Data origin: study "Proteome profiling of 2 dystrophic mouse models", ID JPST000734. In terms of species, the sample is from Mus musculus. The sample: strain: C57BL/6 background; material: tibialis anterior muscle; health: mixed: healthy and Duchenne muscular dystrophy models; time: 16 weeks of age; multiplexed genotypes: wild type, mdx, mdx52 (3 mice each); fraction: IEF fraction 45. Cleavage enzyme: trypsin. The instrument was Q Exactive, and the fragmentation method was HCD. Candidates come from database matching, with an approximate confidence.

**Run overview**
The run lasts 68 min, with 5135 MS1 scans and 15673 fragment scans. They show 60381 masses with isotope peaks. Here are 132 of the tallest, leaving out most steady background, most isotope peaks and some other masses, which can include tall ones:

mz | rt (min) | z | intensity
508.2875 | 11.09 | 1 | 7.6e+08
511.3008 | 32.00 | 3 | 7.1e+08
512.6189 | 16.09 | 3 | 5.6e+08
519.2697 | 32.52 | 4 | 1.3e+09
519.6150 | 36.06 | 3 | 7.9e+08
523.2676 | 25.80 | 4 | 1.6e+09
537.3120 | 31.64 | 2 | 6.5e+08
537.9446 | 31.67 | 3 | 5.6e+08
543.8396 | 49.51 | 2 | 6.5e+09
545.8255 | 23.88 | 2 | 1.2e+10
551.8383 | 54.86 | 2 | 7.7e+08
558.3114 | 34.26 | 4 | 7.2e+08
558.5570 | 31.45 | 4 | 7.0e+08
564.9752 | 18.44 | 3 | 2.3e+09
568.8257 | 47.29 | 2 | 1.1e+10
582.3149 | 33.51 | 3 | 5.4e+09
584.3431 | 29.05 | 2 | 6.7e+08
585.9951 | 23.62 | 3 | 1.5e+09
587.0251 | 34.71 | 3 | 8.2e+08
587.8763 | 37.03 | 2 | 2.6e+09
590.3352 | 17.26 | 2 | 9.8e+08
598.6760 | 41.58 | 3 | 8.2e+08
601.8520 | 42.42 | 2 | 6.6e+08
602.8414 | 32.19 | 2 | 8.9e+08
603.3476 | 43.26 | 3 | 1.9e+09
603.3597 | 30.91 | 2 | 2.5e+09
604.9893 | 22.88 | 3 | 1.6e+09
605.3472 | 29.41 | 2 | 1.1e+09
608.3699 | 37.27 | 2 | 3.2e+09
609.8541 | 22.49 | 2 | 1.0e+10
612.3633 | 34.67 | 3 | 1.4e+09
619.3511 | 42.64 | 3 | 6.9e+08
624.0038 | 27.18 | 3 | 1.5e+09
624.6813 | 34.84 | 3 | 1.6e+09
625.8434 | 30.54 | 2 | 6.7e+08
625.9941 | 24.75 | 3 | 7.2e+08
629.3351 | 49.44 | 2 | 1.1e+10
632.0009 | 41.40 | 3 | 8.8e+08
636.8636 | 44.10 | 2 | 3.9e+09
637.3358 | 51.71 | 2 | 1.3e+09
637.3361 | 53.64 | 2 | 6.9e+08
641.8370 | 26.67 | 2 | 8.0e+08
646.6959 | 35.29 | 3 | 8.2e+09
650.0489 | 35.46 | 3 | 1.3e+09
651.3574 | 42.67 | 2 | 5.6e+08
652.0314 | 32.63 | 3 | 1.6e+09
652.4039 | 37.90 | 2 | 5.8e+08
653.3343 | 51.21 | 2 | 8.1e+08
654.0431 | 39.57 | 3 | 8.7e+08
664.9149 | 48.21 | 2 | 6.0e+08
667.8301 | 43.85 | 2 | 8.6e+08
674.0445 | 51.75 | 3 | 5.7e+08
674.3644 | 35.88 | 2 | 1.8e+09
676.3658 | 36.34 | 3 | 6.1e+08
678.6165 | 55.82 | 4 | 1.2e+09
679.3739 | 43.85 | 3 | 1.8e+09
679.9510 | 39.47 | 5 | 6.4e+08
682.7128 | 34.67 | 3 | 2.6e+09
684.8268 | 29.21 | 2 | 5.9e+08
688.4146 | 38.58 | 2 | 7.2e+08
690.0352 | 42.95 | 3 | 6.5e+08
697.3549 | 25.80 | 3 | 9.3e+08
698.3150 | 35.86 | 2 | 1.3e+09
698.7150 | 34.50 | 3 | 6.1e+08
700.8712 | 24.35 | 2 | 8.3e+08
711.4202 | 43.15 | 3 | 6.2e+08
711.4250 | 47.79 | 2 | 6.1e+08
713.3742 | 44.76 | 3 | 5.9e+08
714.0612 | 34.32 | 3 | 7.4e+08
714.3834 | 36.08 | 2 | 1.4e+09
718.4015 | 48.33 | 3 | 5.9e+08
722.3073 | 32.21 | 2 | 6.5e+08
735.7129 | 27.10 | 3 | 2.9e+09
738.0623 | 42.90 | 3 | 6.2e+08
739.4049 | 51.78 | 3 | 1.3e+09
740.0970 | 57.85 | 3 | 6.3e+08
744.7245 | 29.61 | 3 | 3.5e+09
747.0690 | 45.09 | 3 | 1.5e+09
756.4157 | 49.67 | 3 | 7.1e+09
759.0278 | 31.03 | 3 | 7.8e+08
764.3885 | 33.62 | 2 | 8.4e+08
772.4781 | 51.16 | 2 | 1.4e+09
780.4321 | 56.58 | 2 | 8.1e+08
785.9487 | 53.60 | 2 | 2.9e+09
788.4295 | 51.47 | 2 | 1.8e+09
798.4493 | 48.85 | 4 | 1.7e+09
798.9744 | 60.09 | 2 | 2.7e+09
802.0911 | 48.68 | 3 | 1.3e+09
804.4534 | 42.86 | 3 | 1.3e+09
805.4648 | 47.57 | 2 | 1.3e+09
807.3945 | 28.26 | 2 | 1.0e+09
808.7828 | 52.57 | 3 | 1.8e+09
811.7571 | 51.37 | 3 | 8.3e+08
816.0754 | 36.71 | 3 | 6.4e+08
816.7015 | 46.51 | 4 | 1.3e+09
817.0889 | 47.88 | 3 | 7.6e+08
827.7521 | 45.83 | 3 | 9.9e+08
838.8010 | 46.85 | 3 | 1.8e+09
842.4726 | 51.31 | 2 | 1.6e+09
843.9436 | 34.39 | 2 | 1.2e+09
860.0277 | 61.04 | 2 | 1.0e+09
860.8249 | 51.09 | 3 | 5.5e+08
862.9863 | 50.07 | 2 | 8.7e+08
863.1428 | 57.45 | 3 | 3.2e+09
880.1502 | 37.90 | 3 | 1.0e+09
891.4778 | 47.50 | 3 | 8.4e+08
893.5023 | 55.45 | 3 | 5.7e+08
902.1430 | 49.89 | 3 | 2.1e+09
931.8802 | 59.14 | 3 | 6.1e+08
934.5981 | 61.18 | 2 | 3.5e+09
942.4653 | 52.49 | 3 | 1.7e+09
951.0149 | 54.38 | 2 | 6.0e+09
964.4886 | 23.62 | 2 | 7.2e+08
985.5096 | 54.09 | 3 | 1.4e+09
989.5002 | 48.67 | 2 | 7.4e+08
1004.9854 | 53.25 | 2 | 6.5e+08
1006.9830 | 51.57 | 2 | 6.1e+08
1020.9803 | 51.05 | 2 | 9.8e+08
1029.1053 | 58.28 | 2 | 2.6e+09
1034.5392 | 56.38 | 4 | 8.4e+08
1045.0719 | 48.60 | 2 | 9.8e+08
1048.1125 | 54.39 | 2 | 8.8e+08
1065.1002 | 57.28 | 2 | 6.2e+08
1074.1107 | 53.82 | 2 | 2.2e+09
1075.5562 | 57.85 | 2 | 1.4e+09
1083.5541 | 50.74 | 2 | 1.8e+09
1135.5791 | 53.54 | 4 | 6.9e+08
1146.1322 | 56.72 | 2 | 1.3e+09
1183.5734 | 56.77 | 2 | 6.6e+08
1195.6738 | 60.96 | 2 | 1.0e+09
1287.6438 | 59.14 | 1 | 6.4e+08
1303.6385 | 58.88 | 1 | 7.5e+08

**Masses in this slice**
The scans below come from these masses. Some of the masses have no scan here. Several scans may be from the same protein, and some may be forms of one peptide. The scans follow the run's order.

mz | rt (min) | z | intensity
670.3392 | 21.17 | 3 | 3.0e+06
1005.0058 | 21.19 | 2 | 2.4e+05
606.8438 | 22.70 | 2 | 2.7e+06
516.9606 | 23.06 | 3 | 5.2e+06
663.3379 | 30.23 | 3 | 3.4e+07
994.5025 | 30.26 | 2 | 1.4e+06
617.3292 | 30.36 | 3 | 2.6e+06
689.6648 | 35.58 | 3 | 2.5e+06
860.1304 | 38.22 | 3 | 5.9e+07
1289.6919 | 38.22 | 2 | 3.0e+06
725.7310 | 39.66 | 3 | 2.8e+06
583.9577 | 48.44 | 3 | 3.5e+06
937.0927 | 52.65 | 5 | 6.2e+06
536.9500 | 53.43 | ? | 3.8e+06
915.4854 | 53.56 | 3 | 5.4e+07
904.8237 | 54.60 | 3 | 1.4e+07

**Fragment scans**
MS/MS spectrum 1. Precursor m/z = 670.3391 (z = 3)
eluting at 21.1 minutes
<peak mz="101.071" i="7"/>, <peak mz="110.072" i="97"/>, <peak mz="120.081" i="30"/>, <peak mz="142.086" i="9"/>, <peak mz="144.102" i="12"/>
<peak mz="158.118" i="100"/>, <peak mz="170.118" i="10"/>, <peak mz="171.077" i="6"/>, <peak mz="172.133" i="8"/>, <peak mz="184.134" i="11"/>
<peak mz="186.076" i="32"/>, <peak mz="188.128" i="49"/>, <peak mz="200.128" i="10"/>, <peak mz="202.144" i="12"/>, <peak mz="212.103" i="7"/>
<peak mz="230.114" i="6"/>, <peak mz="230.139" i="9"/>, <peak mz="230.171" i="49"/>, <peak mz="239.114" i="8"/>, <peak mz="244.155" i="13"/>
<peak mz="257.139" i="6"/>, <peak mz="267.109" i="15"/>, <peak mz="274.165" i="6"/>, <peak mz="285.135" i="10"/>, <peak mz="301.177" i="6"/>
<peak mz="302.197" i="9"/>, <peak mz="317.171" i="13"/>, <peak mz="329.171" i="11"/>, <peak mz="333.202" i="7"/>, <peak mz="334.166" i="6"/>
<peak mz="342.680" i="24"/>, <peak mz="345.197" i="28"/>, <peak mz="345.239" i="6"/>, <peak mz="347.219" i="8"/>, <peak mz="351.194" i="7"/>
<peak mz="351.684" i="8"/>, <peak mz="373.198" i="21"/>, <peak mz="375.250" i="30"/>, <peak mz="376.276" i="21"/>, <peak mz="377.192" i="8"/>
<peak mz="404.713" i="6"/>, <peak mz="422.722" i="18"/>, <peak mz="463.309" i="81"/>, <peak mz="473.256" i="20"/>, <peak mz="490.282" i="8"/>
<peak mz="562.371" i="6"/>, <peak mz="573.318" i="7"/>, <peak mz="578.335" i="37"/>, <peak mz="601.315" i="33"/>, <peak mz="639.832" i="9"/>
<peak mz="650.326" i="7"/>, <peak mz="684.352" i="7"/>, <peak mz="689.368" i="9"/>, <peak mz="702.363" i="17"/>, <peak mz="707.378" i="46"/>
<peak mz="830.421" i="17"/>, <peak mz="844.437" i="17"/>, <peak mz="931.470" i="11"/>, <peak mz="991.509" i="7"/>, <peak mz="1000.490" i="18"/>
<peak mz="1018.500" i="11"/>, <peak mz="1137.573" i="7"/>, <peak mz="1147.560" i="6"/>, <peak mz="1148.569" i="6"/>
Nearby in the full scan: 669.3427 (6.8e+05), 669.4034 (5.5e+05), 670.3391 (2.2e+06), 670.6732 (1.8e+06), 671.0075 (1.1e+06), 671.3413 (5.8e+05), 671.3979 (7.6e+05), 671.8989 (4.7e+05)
ID: [TMT6plex]-DQQTQTSFHEDSK[TMT6plex]
Confidence in the match: 0.99
Ions assigned:
101.071 Imm-Q
110.072 Imm-H
120.081 Imm-F
212.103 QT-H2O internal
230.114 QT internal
230.171 whole tag
239.114 HE-CO internal
257.139 FH-CO internal
267.109 HE internal
285.135 FH internal
345.197 b1
376.276 y1
422.722 y5²⁺
463.309 y2
473.256 b2
573.318 a3
578.335 y3
601.315 b3
684.352 b4-H2O
689.368 y4-H2O
702.363 b4
707.378 y4
830.421 b5
844.437 y5
931.470 b6
991.509 y6
1000.490 b7-H2O
1018.500 b7
1147.560 b8-H2O
1148.569 b8-H2O 13C

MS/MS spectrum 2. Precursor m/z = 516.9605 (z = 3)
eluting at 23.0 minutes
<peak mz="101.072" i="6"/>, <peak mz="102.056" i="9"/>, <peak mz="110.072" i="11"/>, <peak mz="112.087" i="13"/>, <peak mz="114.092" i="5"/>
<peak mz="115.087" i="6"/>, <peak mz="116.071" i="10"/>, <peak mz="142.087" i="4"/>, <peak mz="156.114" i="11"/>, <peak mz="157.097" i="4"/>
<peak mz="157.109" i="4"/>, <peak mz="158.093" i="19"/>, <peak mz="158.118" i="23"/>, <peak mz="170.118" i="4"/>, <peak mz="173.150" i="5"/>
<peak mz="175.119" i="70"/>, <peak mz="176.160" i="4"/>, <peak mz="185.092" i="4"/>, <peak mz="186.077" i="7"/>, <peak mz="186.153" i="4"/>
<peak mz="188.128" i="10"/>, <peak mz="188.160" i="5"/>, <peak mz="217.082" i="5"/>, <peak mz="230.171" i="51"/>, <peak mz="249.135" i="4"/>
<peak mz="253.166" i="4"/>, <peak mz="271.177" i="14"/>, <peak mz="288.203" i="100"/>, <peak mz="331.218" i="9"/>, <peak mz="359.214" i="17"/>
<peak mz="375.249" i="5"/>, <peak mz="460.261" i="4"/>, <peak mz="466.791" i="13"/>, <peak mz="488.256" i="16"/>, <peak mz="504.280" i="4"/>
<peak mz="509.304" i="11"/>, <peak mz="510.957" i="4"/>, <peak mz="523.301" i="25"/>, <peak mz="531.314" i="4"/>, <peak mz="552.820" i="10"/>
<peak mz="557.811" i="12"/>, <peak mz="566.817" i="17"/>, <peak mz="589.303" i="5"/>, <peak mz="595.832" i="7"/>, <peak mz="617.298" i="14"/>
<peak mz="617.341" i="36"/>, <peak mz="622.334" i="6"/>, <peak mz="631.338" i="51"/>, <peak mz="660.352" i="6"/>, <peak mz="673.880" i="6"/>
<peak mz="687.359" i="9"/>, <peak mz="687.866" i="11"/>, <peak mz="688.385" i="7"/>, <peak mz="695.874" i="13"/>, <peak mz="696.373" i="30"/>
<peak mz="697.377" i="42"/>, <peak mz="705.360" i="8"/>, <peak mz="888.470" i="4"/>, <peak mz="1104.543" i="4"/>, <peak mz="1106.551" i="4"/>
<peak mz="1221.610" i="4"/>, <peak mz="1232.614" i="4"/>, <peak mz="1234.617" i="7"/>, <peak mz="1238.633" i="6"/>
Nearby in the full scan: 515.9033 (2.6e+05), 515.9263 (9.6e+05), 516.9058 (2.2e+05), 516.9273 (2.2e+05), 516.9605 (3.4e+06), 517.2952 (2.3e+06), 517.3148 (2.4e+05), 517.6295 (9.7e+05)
ID: [TMT6plex]-EEEAK[TMT6plex]SELR
Confidence in the match: 0.99
Ions assigned:
102.056 Imm-E
112.087 Imm-R-NH3
157.109 y1-H2O
158.093 y1-NH3
175.119 y1
217.082 SE internal
230.171 whole tag
271.177 y2-NH3
288.203 y2
331.218 a1
359.214 b1
460.261 a2
466.791 y6²⁺
488.256 b2
504.280 y4
510.957 precursor-H2O³⁺
523.301 b5²⁺
531.314 y7²⁺
557.811 b6-H2O²⁺
566.817 b6²⁺
589.303 a3
595.832 y8²⁺
617.298 b3
622.334 b7-H2O²⁺
631.338 b7²⁺

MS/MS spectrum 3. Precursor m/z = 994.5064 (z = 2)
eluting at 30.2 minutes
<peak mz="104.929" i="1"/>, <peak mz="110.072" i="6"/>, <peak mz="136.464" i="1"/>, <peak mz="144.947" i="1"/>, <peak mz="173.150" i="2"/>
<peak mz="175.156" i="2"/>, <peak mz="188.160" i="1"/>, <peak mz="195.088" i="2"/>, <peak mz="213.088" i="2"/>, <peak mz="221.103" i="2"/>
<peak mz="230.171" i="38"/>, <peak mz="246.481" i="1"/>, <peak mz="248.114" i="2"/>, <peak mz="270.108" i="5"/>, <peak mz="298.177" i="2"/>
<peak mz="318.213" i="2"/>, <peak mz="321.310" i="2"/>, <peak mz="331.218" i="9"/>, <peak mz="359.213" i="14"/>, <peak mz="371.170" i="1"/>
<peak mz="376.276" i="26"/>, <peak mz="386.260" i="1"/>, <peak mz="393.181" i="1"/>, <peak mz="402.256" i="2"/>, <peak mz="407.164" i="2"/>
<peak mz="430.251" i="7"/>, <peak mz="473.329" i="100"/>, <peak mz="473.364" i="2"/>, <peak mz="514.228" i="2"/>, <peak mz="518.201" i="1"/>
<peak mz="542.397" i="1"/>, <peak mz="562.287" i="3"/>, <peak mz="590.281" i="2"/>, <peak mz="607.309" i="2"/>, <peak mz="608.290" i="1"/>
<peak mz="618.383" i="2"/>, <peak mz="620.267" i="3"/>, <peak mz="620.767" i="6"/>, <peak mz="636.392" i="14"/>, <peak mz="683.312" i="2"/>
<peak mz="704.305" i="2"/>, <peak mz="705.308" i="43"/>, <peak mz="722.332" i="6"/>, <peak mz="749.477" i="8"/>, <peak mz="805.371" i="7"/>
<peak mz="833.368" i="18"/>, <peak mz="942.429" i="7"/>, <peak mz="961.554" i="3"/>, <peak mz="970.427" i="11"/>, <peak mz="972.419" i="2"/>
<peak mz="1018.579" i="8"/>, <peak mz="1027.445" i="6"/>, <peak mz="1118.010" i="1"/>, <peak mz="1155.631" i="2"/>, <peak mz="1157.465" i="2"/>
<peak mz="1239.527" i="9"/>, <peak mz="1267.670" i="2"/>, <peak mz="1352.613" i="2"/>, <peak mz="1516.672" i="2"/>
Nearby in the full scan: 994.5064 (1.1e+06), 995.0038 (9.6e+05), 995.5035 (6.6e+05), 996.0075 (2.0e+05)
ID: [TMT6plex]-EAC[Carbamidomethyl]DQHGPDIYPK[TMT6plex]
Confidence in the match: 0.99
Ions assigned:
110.072 Imm-H
195.088 HG internal
213.088 PD internal
230.171 whole tag
270.108 GPD internal
331.218 a1
359.213 b1
376.276 y1
402.256 a2
430.251 b2
473.329 y2
514.228 b7²⁺
562.287 a3
590.281 b3
618.383 y3-H2O
620.267 b9²⁺
636.392 y3
705.308 b4
749.477 y4
805.371 a5
833.368 b5
942.429 a6
961.554 y6
970.427 b6
1018.579 y7
1027.445 b7
1155.631 y8
1239.527 b9
1352.613 b10

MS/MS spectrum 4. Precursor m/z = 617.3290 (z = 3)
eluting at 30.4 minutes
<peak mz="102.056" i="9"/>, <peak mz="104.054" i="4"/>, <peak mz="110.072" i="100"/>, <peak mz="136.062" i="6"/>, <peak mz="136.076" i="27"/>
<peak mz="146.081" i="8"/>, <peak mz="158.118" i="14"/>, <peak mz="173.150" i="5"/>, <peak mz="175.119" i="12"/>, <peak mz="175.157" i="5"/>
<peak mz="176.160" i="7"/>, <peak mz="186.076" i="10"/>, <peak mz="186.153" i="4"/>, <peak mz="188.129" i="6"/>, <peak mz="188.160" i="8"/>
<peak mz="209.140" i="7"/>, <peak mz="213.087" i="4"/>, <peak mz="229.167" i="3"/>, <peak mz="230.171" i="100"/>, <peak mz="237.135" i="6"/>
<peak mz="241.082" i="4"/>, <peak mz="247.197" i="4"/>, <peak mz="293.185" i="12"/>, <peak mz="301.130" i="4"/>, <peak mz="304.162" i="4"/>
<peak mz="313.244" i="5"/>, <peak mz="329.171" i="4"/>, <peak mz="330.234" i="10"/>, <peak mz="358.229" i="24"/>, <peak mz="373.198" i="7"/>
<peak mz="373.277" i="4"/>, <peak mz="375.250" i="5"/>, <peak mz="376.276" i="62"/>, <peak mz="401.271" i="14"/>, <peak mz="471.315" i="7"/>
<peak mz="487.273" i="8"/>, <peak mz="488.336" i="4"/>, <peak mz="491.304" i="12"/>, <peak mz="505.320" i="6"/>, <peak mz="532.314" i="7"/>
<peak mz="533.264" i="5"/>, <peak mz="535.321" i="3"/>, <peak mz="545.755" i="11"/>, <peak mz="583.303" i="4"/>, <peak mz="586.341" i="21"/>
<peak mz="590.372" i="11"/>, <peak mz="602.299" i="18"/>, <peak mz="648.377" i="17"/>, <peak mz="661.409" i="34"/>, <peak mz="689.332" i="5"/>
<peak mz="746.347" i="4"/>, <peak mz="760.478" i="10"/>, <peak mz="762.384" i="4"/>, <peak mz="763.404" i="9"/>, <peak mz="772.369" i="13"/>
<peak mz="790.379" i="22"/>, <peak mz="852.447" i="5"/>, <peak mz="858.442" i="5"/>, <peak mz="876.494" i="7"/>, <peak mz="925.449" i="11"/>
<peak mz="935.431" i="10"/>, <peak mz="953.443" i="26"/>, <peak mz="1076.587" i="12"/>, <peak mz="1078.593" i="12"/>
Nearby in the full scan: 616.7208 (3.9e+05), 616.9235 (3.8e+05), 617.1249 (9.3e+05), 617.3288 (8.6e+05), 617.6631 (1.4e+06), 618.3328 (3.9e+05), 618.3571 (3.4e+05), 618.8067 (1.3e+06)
ID: [TMT6plex]-GAEDSTYHVAVDK[TMT6plex]
Confidence in the match: 0.99
Ions assigned:
102.056 Imm-E
110.072 Imm-H
136.076 Imm-Y
209.140 HV-CO internal
230.171 whole tag
237.135 HV internal
301.130 YH internal
330.234 a2
358.229 b2
376.276 y1
487.273 b3
491.304 y2
545.755 b8²⁺
590.372 y3
602.299 b4
661.409 y4
689.332 b5
760.478 y5
762.384 a6
772.369 b6-H2O
790.379 b6
925.449 a7
935.431 b7-H2O
953.443 b7

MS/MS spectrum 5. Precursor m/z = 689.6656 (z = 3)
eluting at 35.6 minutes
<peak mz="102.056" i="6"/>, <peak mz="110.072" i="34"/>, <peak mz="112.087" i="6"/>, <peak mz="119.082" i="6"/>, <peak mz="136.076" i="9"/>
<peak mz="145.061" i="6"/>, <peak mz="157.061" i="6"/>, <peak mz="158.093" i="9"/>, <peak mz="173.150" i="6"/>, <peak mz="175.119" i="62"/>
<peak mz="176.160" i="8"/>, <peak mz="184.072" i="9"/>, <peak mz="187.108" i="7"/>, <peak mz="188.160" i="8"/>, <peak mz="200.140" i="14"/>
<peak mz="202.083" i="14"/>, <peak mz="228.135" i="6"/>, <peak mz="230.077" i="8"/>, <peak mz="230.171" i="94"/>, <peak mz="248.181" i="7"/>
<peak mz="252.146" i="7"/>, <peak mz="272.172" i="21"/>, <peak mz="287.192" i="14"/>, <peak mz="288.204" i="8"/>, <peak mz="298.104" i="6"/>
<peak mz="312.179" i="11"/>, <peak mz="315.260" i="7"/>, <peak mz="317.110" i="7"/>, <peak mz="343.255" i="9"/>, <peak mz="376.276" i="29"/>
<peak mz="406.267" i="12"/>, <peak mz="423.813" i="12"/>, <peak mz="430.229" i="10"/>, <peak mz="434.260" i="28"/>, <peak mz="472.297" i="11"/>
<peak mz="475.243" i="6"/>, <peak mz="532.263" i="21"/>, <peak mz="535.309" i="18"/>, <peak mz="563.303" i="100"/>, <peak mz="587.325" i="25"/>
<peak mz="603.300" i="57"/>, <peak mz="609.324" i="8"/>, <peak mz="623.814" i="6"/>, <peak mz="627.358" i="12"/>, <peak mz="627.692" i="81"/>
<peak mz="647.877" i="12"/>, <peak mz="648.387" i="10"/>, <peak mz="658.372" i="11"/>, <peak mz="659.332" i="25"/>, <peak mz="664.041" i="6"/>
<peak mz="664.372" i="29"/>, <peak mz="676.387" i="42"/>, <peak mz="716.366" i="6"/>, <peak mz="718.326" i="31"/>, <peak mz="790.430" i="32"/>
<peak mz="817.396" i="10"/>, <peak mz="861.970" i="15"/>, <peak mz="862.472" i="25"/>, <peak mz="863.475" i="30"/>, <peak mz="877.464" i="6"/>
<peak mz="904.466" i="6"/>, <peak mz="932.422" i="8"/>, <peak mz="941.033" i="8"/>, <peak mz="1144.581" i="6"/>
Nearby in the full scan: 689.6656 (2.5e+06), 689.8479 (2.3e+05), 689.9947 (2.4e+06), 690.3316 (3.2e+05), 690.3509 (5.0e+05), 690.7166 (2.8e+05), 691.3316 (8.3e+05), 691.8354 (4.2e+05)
ID: [TMT6plex]-GFELNSGSNDVDAGYHR
Confidence in the match: 0.99
Ions assigned:
102.056 Imm-E
110.072 Imm-H
112.087 Imm-R-NH3
136.076 Imm-Y
145.061 SG internal
158.093 y1-NH3
175.119 y1
184.072 NS-H2O internal
200.140 LN-CO internal
202.083 NS internal
228.135 LN internal
230.077 ND internal
230.171 whole tag
287.192 b1
312.179 y2
317.110 SND internal
406.267 a2
434.260 b2
475.243 y3
532.263 y4
535.309 a3
563.303 b3
603.300 y5
658.372 b4-H2O
676.387 b4
718.326 y6
790.430 b5
817.396 y7
877.464 b6
932.422 y8

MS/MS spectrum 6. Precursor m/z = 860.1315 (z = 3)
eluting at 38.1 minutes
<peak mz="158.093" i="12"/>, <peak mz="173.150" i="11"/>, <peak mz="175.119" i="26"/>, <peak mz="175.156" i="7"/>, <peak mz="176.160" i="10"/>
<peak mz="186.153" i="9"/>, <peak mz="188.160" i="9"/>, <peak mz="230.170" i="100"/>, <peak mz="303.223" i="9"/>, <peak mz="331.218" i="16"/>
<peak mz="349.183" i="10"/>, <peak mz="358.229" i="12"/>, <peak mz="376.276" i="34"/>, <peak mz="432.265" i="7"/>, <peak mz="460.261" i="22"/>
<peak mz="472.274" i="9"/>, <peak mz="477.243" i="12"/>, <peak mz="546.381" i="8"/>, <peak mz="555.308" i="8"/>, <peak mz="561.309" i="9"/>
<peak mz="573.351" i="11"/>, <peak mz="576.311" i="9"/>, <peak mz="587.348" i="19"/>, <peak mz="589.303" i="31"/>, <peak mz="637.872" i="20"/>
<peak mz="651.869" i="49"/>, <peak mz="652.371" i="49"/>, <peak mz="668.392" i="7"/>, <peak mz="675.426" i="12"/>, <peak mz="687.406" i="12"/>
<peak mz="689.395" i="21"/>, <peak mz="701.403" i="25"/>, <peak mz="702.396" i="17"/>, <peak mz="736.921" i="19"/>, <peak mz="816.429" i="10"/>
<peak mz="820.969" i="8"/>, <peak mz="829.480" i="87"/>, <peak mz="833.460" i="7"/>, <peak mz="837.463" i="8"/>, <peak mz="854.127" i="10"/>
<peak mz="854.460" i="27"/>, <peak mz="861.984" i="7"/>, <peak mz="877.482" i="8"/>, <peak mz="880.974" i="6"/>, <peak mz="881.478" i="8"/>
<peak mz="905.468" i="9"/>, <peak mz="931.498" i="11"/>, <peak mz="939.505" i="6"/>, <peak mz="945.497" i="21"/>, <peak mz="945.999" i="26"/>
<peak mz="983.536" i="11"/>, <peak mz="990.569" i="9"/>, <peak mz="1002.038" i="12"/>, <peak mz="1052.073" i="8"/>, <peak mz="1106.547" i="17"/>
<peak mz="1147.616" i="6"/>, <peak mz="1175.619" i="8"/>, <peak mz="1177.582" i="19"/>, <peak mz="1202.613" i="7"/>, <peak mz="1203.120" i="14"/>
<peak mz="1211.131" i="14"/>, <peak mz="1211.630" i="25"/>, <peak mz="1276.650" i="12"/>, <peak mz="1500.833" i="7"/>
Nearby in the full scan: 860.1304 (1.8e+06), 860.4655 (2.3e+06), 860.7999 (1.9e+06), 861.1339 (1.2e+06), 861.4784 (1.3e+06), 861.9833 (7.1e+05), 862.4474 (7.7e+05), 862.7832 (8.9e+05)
ID: [TMT6plex]-TEELNK[TMT6plex]EVASNSELVQSSR
Confidence in the match: 0.99
Ions assigned:
158.093 y1-NH3
175.119 y1
230.170 whole tag
303.223 a1
331.218 b1
349.183 y3
432.265 a2
460.261 b2
477.243 y4
561.309 a3
576.311 y5
587.348 b6²⁺
589.303 b3
651.869 b7²⁺
652.371 b7²⁺ 13C
689.395 y6
701.403 b8²⁺
736.921 b9²⁺
816.429 b5
837.463 b11²⁺
854.127 precursor-H2O³⁺
854.460 precursor-NH3³⁺
880.974 b12²⁺
881.478 b12²⁺ 13C
905.468 y8
945.497 b13²⁺
945.999 b13²⁺ 13C
1002.038 b14²⁺
1106.547 y10
1177.582 y11
1276.650 y12

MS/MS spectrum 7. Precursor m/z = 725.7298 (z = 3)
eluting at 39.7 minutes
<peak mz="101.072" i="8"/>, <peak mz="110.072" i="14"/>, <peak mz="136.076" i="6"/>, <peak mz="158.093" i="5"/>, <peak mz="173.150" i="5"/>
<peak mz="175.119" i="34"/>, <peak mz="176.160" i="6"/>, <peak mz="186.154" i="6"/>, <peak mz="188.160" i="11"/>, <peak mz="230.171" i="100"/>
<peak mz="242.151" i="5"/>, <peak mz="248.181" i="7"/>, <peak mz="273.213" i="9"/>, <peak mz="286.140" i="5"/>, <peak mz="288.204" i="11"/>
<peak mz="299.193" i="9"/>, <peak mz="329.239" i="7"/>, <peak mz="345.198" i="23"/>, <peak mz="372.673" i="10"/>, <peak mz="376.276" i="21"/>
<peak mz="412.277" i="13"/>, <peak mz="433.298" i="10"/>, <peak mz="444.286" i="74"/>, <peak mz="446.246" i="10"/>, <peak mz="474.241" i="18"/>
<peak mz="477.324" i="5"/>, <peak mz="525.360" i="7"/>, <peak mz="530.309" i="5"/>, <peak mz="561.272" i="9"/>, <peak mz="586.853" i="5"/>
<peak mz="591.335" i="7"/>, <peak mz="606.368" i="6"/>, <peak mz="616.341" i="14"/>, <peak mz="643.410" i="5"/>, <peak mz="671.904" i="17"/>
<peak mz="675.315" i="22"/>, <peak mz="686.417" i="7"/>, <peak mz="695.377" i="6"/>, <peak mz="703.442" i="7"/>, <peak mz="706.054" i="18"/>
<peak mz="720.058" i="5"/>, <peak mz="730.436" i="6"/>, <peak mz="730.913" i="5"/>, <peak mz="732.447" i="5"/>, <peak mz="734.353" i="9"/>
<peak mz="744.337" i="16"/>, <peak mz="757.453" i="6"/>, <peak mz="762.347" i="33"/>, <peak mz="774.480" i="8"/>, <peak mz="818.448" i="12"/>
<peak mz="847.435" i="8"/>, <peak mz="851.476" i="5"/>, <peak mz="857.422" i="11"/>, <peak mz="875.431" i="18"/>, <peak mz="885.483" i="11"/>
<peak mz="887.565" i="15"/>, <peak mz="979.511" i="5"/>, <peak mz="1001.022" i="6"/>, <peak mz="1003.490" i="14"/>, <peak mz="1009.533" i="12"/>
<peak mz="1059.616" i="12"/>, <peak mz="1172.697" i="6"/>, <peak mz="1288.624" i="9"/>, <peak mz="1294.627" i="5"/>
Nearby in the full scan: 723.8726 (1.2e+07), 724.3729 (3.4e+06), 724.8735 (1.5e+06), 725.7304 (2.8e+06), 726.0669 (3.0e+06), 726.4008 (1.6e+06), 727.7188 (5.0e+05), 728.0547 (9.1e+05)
ID: [TMT6plex]-DESNSIQLGDLAGNK[TMT6plex]R
Confidence in the match: 0.99
Ions assigned:
101.072 Imm-Q
158.093 y1-NH3
175.119 y1
230.171 whole tag
242.151 IQ internal
286.140 LGD internal
345.198 b1
444.286 y6²⁺
446.246 a2
474.241 b2
530.309 y8²⁺
561.272 b3
586.853 y9²⁺
675.315 b4
686.417 y4-NH3
703.442 y4
720.058 precursor-NH3³⁺
734.353 a5
744.337 b5-H2O
757.453 y5-NH3
762.347 b5
774.480 y5
847.435 a6
851.476 y14²⁺
857.422 b6-H2O
875.431 b6
887.565 y6
1003.490 b7
1059.616 y8
1172.697 y9
1288.624 b10

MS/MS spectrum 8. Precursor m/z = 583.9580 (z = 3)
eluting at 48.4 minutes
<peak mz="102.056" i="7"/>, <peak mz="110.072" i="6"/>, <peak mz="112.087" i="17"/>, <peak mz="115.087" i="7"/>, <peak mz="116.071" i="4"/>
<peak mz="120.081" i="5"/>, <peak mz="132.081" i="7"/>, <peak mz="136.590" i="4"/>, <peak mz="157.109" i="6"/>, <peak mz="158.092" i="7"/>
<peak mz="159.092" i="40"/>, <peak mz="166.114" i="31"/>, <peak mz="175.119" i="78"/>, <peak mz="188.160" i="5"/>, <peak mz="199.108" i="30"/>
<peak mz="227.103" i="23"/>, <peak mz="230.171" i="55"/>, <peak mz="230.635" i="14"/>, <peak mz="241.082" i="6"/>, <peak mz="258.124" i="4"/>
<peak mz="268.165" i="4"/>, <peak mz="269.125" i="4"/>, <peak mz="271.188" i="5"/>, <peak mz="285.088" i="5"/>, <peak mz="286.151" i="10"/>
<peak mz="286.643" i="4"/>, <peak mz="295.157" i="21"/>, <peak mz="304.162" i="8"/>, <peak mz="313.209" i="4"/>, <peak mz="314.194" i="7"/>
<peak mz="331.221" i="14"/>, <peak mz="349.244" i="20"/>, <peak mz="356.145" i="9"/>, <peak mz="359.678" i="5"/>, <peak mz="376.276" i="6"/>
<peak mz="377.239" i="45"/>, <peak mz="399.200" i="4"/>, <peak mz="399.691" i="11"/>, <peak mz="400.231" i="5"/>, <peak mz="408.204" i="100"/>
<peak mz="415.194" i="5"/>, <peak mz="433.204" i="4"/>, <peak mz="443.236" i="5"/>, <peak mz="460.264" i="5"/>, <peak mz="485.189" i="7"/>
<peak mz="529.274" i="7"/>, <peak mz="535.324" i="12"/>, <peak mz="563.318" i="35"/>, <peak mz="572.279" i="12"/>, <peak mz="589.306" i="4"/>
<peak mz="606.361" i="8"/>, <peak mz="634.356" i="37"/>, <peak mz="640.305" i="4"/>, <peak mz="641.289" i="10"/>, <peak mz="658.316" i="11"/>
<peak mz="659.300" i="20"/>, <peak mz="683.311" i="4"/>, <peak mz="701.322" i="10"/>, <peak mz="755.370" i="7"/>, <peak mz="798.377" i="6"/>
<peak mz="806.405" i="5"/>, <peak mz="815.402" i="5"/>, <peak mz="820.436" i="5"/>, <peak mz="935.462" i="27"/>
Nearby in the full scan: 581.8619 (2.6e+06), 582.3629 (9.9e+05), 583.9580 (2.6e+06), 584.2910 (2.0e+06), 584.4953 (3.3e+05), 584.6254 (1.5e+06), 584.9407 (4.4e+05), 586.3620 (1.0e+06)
ID: [TMT6plex]-FWAWDPEEERR
Confidence in the match: 0.99
Ions assigned:
102.056 Imm-E
112.087 Imm-R-NH3
120.081 Imm-F
157.109 y1-H2O
158.092 y1-NH3
159.092 Imm-W
166.114 y2²⁺
175.119 y1
199.108 PE-CO internal
227.103 PE internal
230.171 whole tag
230.635 y3²⁺
258.124 WA internal
286.151 y4-H2O²⁺
286.643 y4-NH3²⁺
295.157 y4²⁺
313.209 y2-H2O
314.194 y2-NH3
331.221 y2
349.244 a1
356.145 PEE internal
359.678 y5²⁺
377.239 b1
399.200 y6-H2O²⁺
399.691 y6-NH3²⁺
408.204 y6²⁺
415.194 EER internal
443.236 y3-NH3
460.264 y3
485.189 PEEE internal
535.324 a2
563.318 b2
572.279 y4-NH3
589.306 y4
606.361 a3
634.356 b3
641.289 PEEER internal
701.322 y5-NH3
798.377 y6-NH3
815.402 y6
820.436 b4
935.462 b5

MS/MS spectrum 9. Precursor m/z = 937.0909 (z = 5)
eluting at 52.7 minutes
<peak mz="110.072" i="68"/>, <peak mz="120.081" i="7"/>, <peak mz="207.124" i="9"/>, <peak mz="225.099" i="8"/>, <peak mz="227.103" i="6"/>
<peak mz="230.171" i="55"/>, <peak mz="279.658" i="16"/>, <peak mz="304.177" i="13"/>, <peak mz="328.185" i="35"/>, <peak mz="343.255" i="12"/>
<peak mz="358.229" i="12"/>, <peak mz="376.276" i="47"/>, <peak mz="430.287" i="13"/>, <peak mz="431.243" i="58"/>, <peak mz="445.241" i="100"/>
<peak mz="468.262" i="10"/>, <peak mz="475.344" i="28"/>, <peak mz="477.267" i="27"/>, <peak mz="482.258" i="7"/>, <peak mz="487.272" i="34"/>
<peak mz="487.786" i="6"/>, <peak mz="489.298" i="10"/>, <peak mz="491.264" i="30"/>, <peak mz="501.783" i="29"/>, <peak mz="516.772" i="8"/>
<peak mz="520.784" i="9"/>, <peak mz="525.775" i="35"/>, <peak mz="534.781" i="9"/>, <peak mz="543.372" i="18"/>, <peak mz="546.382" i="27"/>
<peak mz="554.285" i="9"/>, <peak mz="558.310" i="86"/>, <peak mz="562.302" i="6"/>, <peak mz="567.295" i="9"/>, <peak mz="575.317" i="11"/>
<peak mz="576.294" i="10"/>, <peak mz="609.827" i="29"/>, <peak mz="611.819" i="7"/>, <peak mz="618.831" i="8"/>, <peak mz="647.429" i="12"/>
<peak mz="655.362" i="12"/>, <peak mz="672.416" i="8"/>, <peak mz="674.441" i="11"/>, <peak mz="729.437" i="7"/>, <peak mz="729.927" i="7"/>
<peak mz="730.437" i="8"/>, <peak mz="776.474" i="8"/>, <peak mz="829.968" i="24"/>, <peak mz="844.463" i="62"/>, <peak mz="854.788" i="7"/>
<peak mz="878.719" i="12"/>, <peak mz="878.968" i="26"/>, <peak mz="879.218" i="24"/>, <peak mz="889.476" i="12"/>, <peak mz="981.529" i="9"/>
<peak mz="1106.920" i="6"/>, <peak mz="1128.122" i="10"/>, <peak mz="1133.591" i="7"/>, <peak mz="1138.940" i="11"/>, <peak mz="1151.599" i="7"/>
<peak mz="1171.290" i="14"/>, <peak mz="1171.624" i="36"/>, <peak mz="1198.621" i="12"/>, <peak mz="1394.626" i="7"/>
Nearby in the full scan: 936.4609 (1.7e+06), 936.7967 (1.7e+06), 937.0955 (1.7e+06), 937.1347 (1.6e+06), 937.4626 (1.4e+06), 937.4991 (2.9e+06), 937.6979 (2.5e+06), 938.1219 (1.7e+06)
ID: [TMT6plex]-LSLEGDHSTPPSAYGSVK[TMT6plex]PYTN[Deamidated]FDAERDALNIETAVK[TMT6plex]
Confidence in the match: 0.30
Could also be: [TMT6plex]-LSLEGDHSTPPSAYGSVK[TMT6plex]PYTNFDAERDALNIETAVK[TMT6plex] as its M+1 isotope 0.20
Ions assigned under the best match:
110.072 Imm-H
120.081 Imm-F
225.099 HS internal
230.171 whole tag
343.255 b1
376.276 y1
430.287 b2
475.344 y2
482.258 b7-H2O²⁺
491.264 b7²⁺
525.775 b8-H2O²⁺
534.781 b8²⁺
543.372 b3
546.382 y3
576.294 b9-H2O²⁺
647.429 y4
672.416 b4
729.437 b5
729.927 y11²⁺
776.474 y5
829.968 y13²⁺
844.463 b6
878.968 y14-NH3²⁺
981.529 b7
1106.920 y26³⁺
1151.599 b9-H2O
1171.624 y28³⁺

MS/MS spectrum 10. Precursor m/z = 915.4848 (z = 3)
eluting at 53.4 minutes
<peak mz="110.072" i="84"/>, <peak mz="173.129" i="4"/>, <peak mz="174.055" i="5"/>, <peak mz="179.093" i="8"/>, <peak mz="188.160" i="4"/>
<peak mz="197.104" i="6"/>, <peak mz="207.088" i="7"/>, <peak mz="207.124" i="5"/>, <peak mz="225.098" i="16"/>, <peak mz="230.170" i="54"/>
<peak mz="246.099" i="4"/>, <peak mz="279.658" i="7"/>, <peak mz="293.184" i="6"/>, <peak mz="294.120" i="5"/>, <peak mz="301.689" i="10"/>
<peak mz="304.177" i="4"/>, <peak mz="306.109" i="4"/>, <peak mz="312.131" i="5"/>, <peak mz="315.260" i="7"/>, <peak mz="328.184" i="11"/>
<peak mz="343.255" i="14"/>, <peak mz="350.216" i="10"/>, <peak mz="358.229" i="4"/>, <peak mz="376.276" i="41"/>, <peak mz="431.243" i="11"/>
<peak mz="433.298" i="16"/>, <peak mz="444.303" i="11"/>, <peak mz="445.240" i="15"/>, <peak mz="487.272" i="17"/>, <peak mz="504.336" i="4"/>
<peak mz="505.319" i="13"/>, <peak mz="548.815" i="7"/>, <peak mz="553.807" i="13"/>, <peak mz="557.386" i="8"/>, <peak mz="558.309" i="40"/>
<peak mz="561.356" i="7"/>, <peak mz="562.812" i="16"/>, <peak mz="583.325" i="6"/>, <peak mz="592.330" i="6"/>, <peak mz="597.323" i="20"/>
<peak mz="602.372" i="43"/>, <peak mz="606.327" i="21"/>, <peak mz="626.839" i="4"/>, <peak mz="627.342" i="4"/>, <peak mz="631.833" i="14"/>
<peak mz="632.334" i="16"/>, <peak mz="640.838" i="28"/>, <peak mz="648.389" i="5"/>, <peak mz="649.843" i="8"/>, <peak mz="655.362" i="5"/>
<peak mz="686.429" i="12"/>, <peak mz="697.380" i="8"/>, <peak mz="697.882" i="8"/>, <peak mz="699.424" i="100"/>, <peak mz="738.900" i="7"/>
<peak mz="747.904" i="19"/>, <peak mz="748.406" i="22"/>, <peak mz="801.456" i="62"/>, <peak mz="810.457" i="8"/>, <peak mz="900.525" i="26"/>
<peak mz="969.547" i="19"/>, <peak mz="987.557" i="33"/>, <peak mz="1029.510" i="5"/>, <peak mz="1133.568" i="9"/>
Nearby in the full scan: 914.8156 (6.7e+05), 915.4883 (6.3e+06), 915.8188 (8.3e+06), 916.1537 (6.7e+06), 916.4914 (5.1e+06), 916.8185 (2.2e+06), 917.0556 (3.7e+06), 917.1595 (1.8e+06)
ID: [TMT6plex]-LTLEDVSHSSLTVSW[Dioxidation]EPPEK[TMT6plex]
Confidence in the match: 0.90
Ions assigned:
110.072 Imm-H
197.104 SH-CO internal
207.088 SH-H2O internal
225.098 SH internal
230.170 whole tag
294.120 SHS-H2O internal
301.689 y3²⁺
306.109 SW[Dioxidation] internal
312.131 SHS internal
315.260 a1
343.255 b1
350.216 y4²⁺
376.276 y1
444.303 b2
505.319 y2
553.807 b8-H2O²⁺
557.386 b3
562.812 b8²⁺
597.323 b9-H2O²⁺
602.372 y3
606.327 b9²⁺
640.838 b10-H2O²⁺
649.843 b10²⁺
686.429 b4
697.380 b11-H2O²⁺
697.882 b11-H2O²⁺ 13C
699.424 y4
747.904 b12-H2O²⁺
748.406 b12-H2O²⁺ 13C
801.456 b5
810.457 y5-H2O
900.525 b6
969.547 b7-H2O
987.557 b7
1029.510 y6-NH3
1133.568 y7

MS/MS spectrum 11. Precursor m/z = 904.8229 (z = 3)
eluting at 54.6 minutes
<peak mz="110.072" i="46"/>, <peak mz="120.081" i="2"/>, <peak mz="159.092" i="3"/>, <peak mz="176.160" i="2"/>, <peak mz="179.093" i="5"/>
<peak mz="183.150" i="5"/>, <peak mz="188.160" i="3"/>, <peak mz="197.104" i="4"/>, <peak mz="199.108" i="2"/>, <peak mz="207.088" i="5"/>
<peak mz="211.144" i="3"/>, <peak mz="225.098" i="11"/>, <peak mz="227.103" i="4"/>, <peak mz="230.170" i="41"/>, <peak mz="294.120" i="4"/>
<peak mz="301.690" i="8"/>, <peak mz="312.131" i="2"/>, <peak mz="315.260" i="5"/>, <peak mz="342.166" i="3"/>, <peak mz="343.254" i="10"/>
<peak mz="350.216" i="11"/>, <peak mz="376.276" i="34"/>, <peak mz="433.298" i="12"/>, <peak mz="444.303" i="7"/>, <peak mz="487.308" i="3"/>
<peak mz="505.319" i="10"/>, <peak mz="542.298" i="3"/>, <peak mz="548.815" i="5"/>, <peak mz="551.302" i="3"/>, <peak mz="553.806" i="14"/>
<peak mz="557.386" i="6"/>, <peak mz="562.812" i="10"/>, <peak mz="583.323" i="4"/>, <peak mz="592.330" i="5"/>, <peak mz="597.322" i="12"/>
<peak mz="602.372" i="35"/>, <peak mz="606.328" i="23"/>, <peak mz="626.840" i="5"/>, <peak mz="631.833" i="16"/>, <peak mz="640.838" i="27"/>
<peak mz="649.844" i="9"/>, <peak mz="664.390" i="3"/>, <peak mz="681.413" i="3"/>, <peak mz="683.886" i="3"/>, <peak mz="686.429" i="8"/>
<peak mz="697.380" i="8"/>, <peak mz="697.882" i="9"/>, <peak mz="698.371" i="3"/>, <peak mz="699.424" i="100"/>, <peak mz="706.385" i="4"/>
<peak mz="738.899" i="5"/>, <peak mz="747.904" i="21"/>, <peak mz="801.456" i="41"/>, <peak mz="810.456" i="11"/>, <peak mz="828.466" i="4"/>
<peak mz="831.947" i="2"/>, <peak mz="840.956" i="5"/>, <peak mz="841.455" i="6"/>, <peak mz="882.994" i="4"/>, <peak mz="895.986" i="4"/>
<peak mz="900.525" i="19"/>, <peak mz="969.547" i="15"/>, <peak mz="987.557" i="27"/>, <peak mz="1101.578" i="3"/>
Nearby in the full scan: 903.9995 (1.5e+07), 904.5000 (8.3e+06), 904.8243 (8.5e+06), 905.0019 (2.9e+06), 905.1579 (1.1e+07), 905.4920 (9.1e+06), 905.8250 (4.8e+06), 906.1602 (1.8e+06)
Compared with scan 10, this peptide measures about 31.99 Da lighter. Recurring here: scan 10's b9²⁺, b10²⁺, y1, y2, y3, y3²⁺, y4 and y4²⁺. Moved by the same mass: scan 10's y7 to 1101.578.
ID: [TMT6plex]-LTLEDVSHSSLTVSWEPPEK[TMT6plex]
Confidence in the match: 0.99
Ions assigned:
110.072 Imm-H
159.092 Imm-W
197.104 SH-CO internal
199.108 EP-CO internal
207.088 SH-H2O internal
225.098 SH internal
227.103 EP internal
230.170 whole tag
294.120 SHS-H2O internal
301.690 y3²⁺
312.131 SHS internal
315.260 a1
343.254 b1
350.216 y4²⁺
376.276 y1
444.303 b2
487.308 y2-H2O
505.319 y2
553.806 b8-H2O²⁺
557.386 b3
562.812 b8²⁺
597.322 b9-H2O²⁺
602.372 y3
606.328 b9²⁺
640.838 b10-H2O²⁺
649.844 b10²⁺
681.413 y4-H2O
686.429 b4
697.380 b11-H2O²⁺
697.882 b11-H2O²⁺ 13C
699.424 y4
706.385 b11²⁺
747.904 b12-H2O²⁺
801.456 b5
810.456 y5-H2O
828.466 y5
840.956 b14-H2O²⁺
841.455 b14-H2O²⁺ 13C
900.525 b6
969.547 b7-H2O
987.557 b7
1101.578 y7

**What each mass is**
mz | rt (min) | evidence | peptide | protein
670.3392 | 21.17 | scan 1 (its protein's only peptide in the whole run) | [TMT6plex]-DQQTQTSFHEDSK[TMT6plex] | Jcad (rests on one peptide)
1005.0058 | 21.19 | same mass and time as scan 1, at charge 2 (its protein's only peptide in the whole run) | [TMT6plex]-DQQTQTSFHEDSK[TMT6plex] | Jcad (rests on one peptide)
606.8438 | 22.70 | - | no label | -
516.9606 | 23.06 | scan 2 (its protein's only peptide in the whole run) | [TMT6plex]-EEEAK[TMT6plex]SELR | Eif2b4 (rests on one peptide)
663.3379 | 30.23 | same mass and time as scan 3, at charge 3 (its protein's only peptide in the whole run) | [TMT6plex]-EAC[Carbamidomethyl]DQHGPDIYPK[TMT6plex] | Cpox (rests on one peptide)
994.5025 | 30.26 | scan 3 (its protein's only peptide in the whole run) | [TMT6plex]-EAC[Carbamidomethyl]DQHGPDIYPK[TMT6plex] | Cpox (rests on one peptide)
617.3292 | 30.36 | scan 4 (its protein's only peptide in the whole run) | [TMT6plex]-GAEDSTYHVAVDK[TMT6plex] | Lifr (rests on one peptide)
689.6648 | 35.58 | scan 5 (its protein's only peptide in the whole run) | [TMT6plex]-GFELNSGSNDVDAGYHR | Klhl21 (rests on one peptide)
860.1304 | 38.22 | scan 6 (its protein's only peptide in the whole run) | [TMT6plex]-TEELNK[TMT6plex]EVASNSELVQSSR | KRT16 of Homo sapiens (or a close relative), a contaminant (rests on one peptide)
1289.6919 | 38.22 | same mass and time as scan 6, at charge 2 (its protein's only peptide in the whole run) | [TMT6plex]-TEELNK[TMT6plex]EVASNSELVQSSR | KRT16 of Homo sapiens (or a close relative), a contaminant (rests on one peptide)
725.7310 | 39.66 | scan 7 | [TMT6plex]-DESNSIQLGDLAGNK[TMT6plex]R | Map4
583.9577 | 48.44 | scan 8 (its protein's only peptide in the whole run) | [TMT6plex]-FWAWDPEEERR | Limch1 (rests on one peptide)
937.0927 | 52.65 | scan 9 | [TMT6plex]-LSLEGDHSTPPSAYGSVK[TMT6plex]PYTN[Deamidated]FDAERDALNIETAVK[TMT6plex] (only a guess) | Anxa2, if the peptide is right
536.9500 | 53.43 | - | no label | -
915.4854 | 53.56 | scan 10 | [TMT6plex]-LTLEDVSHSSLTVSW[Dioxidation]EPPEK[TMT6plex] | Mybph
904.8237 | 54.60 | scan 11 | [TMT6plex]-LTLEDVSHSSLTVSWEPPEK[TMT6plex] | Mybph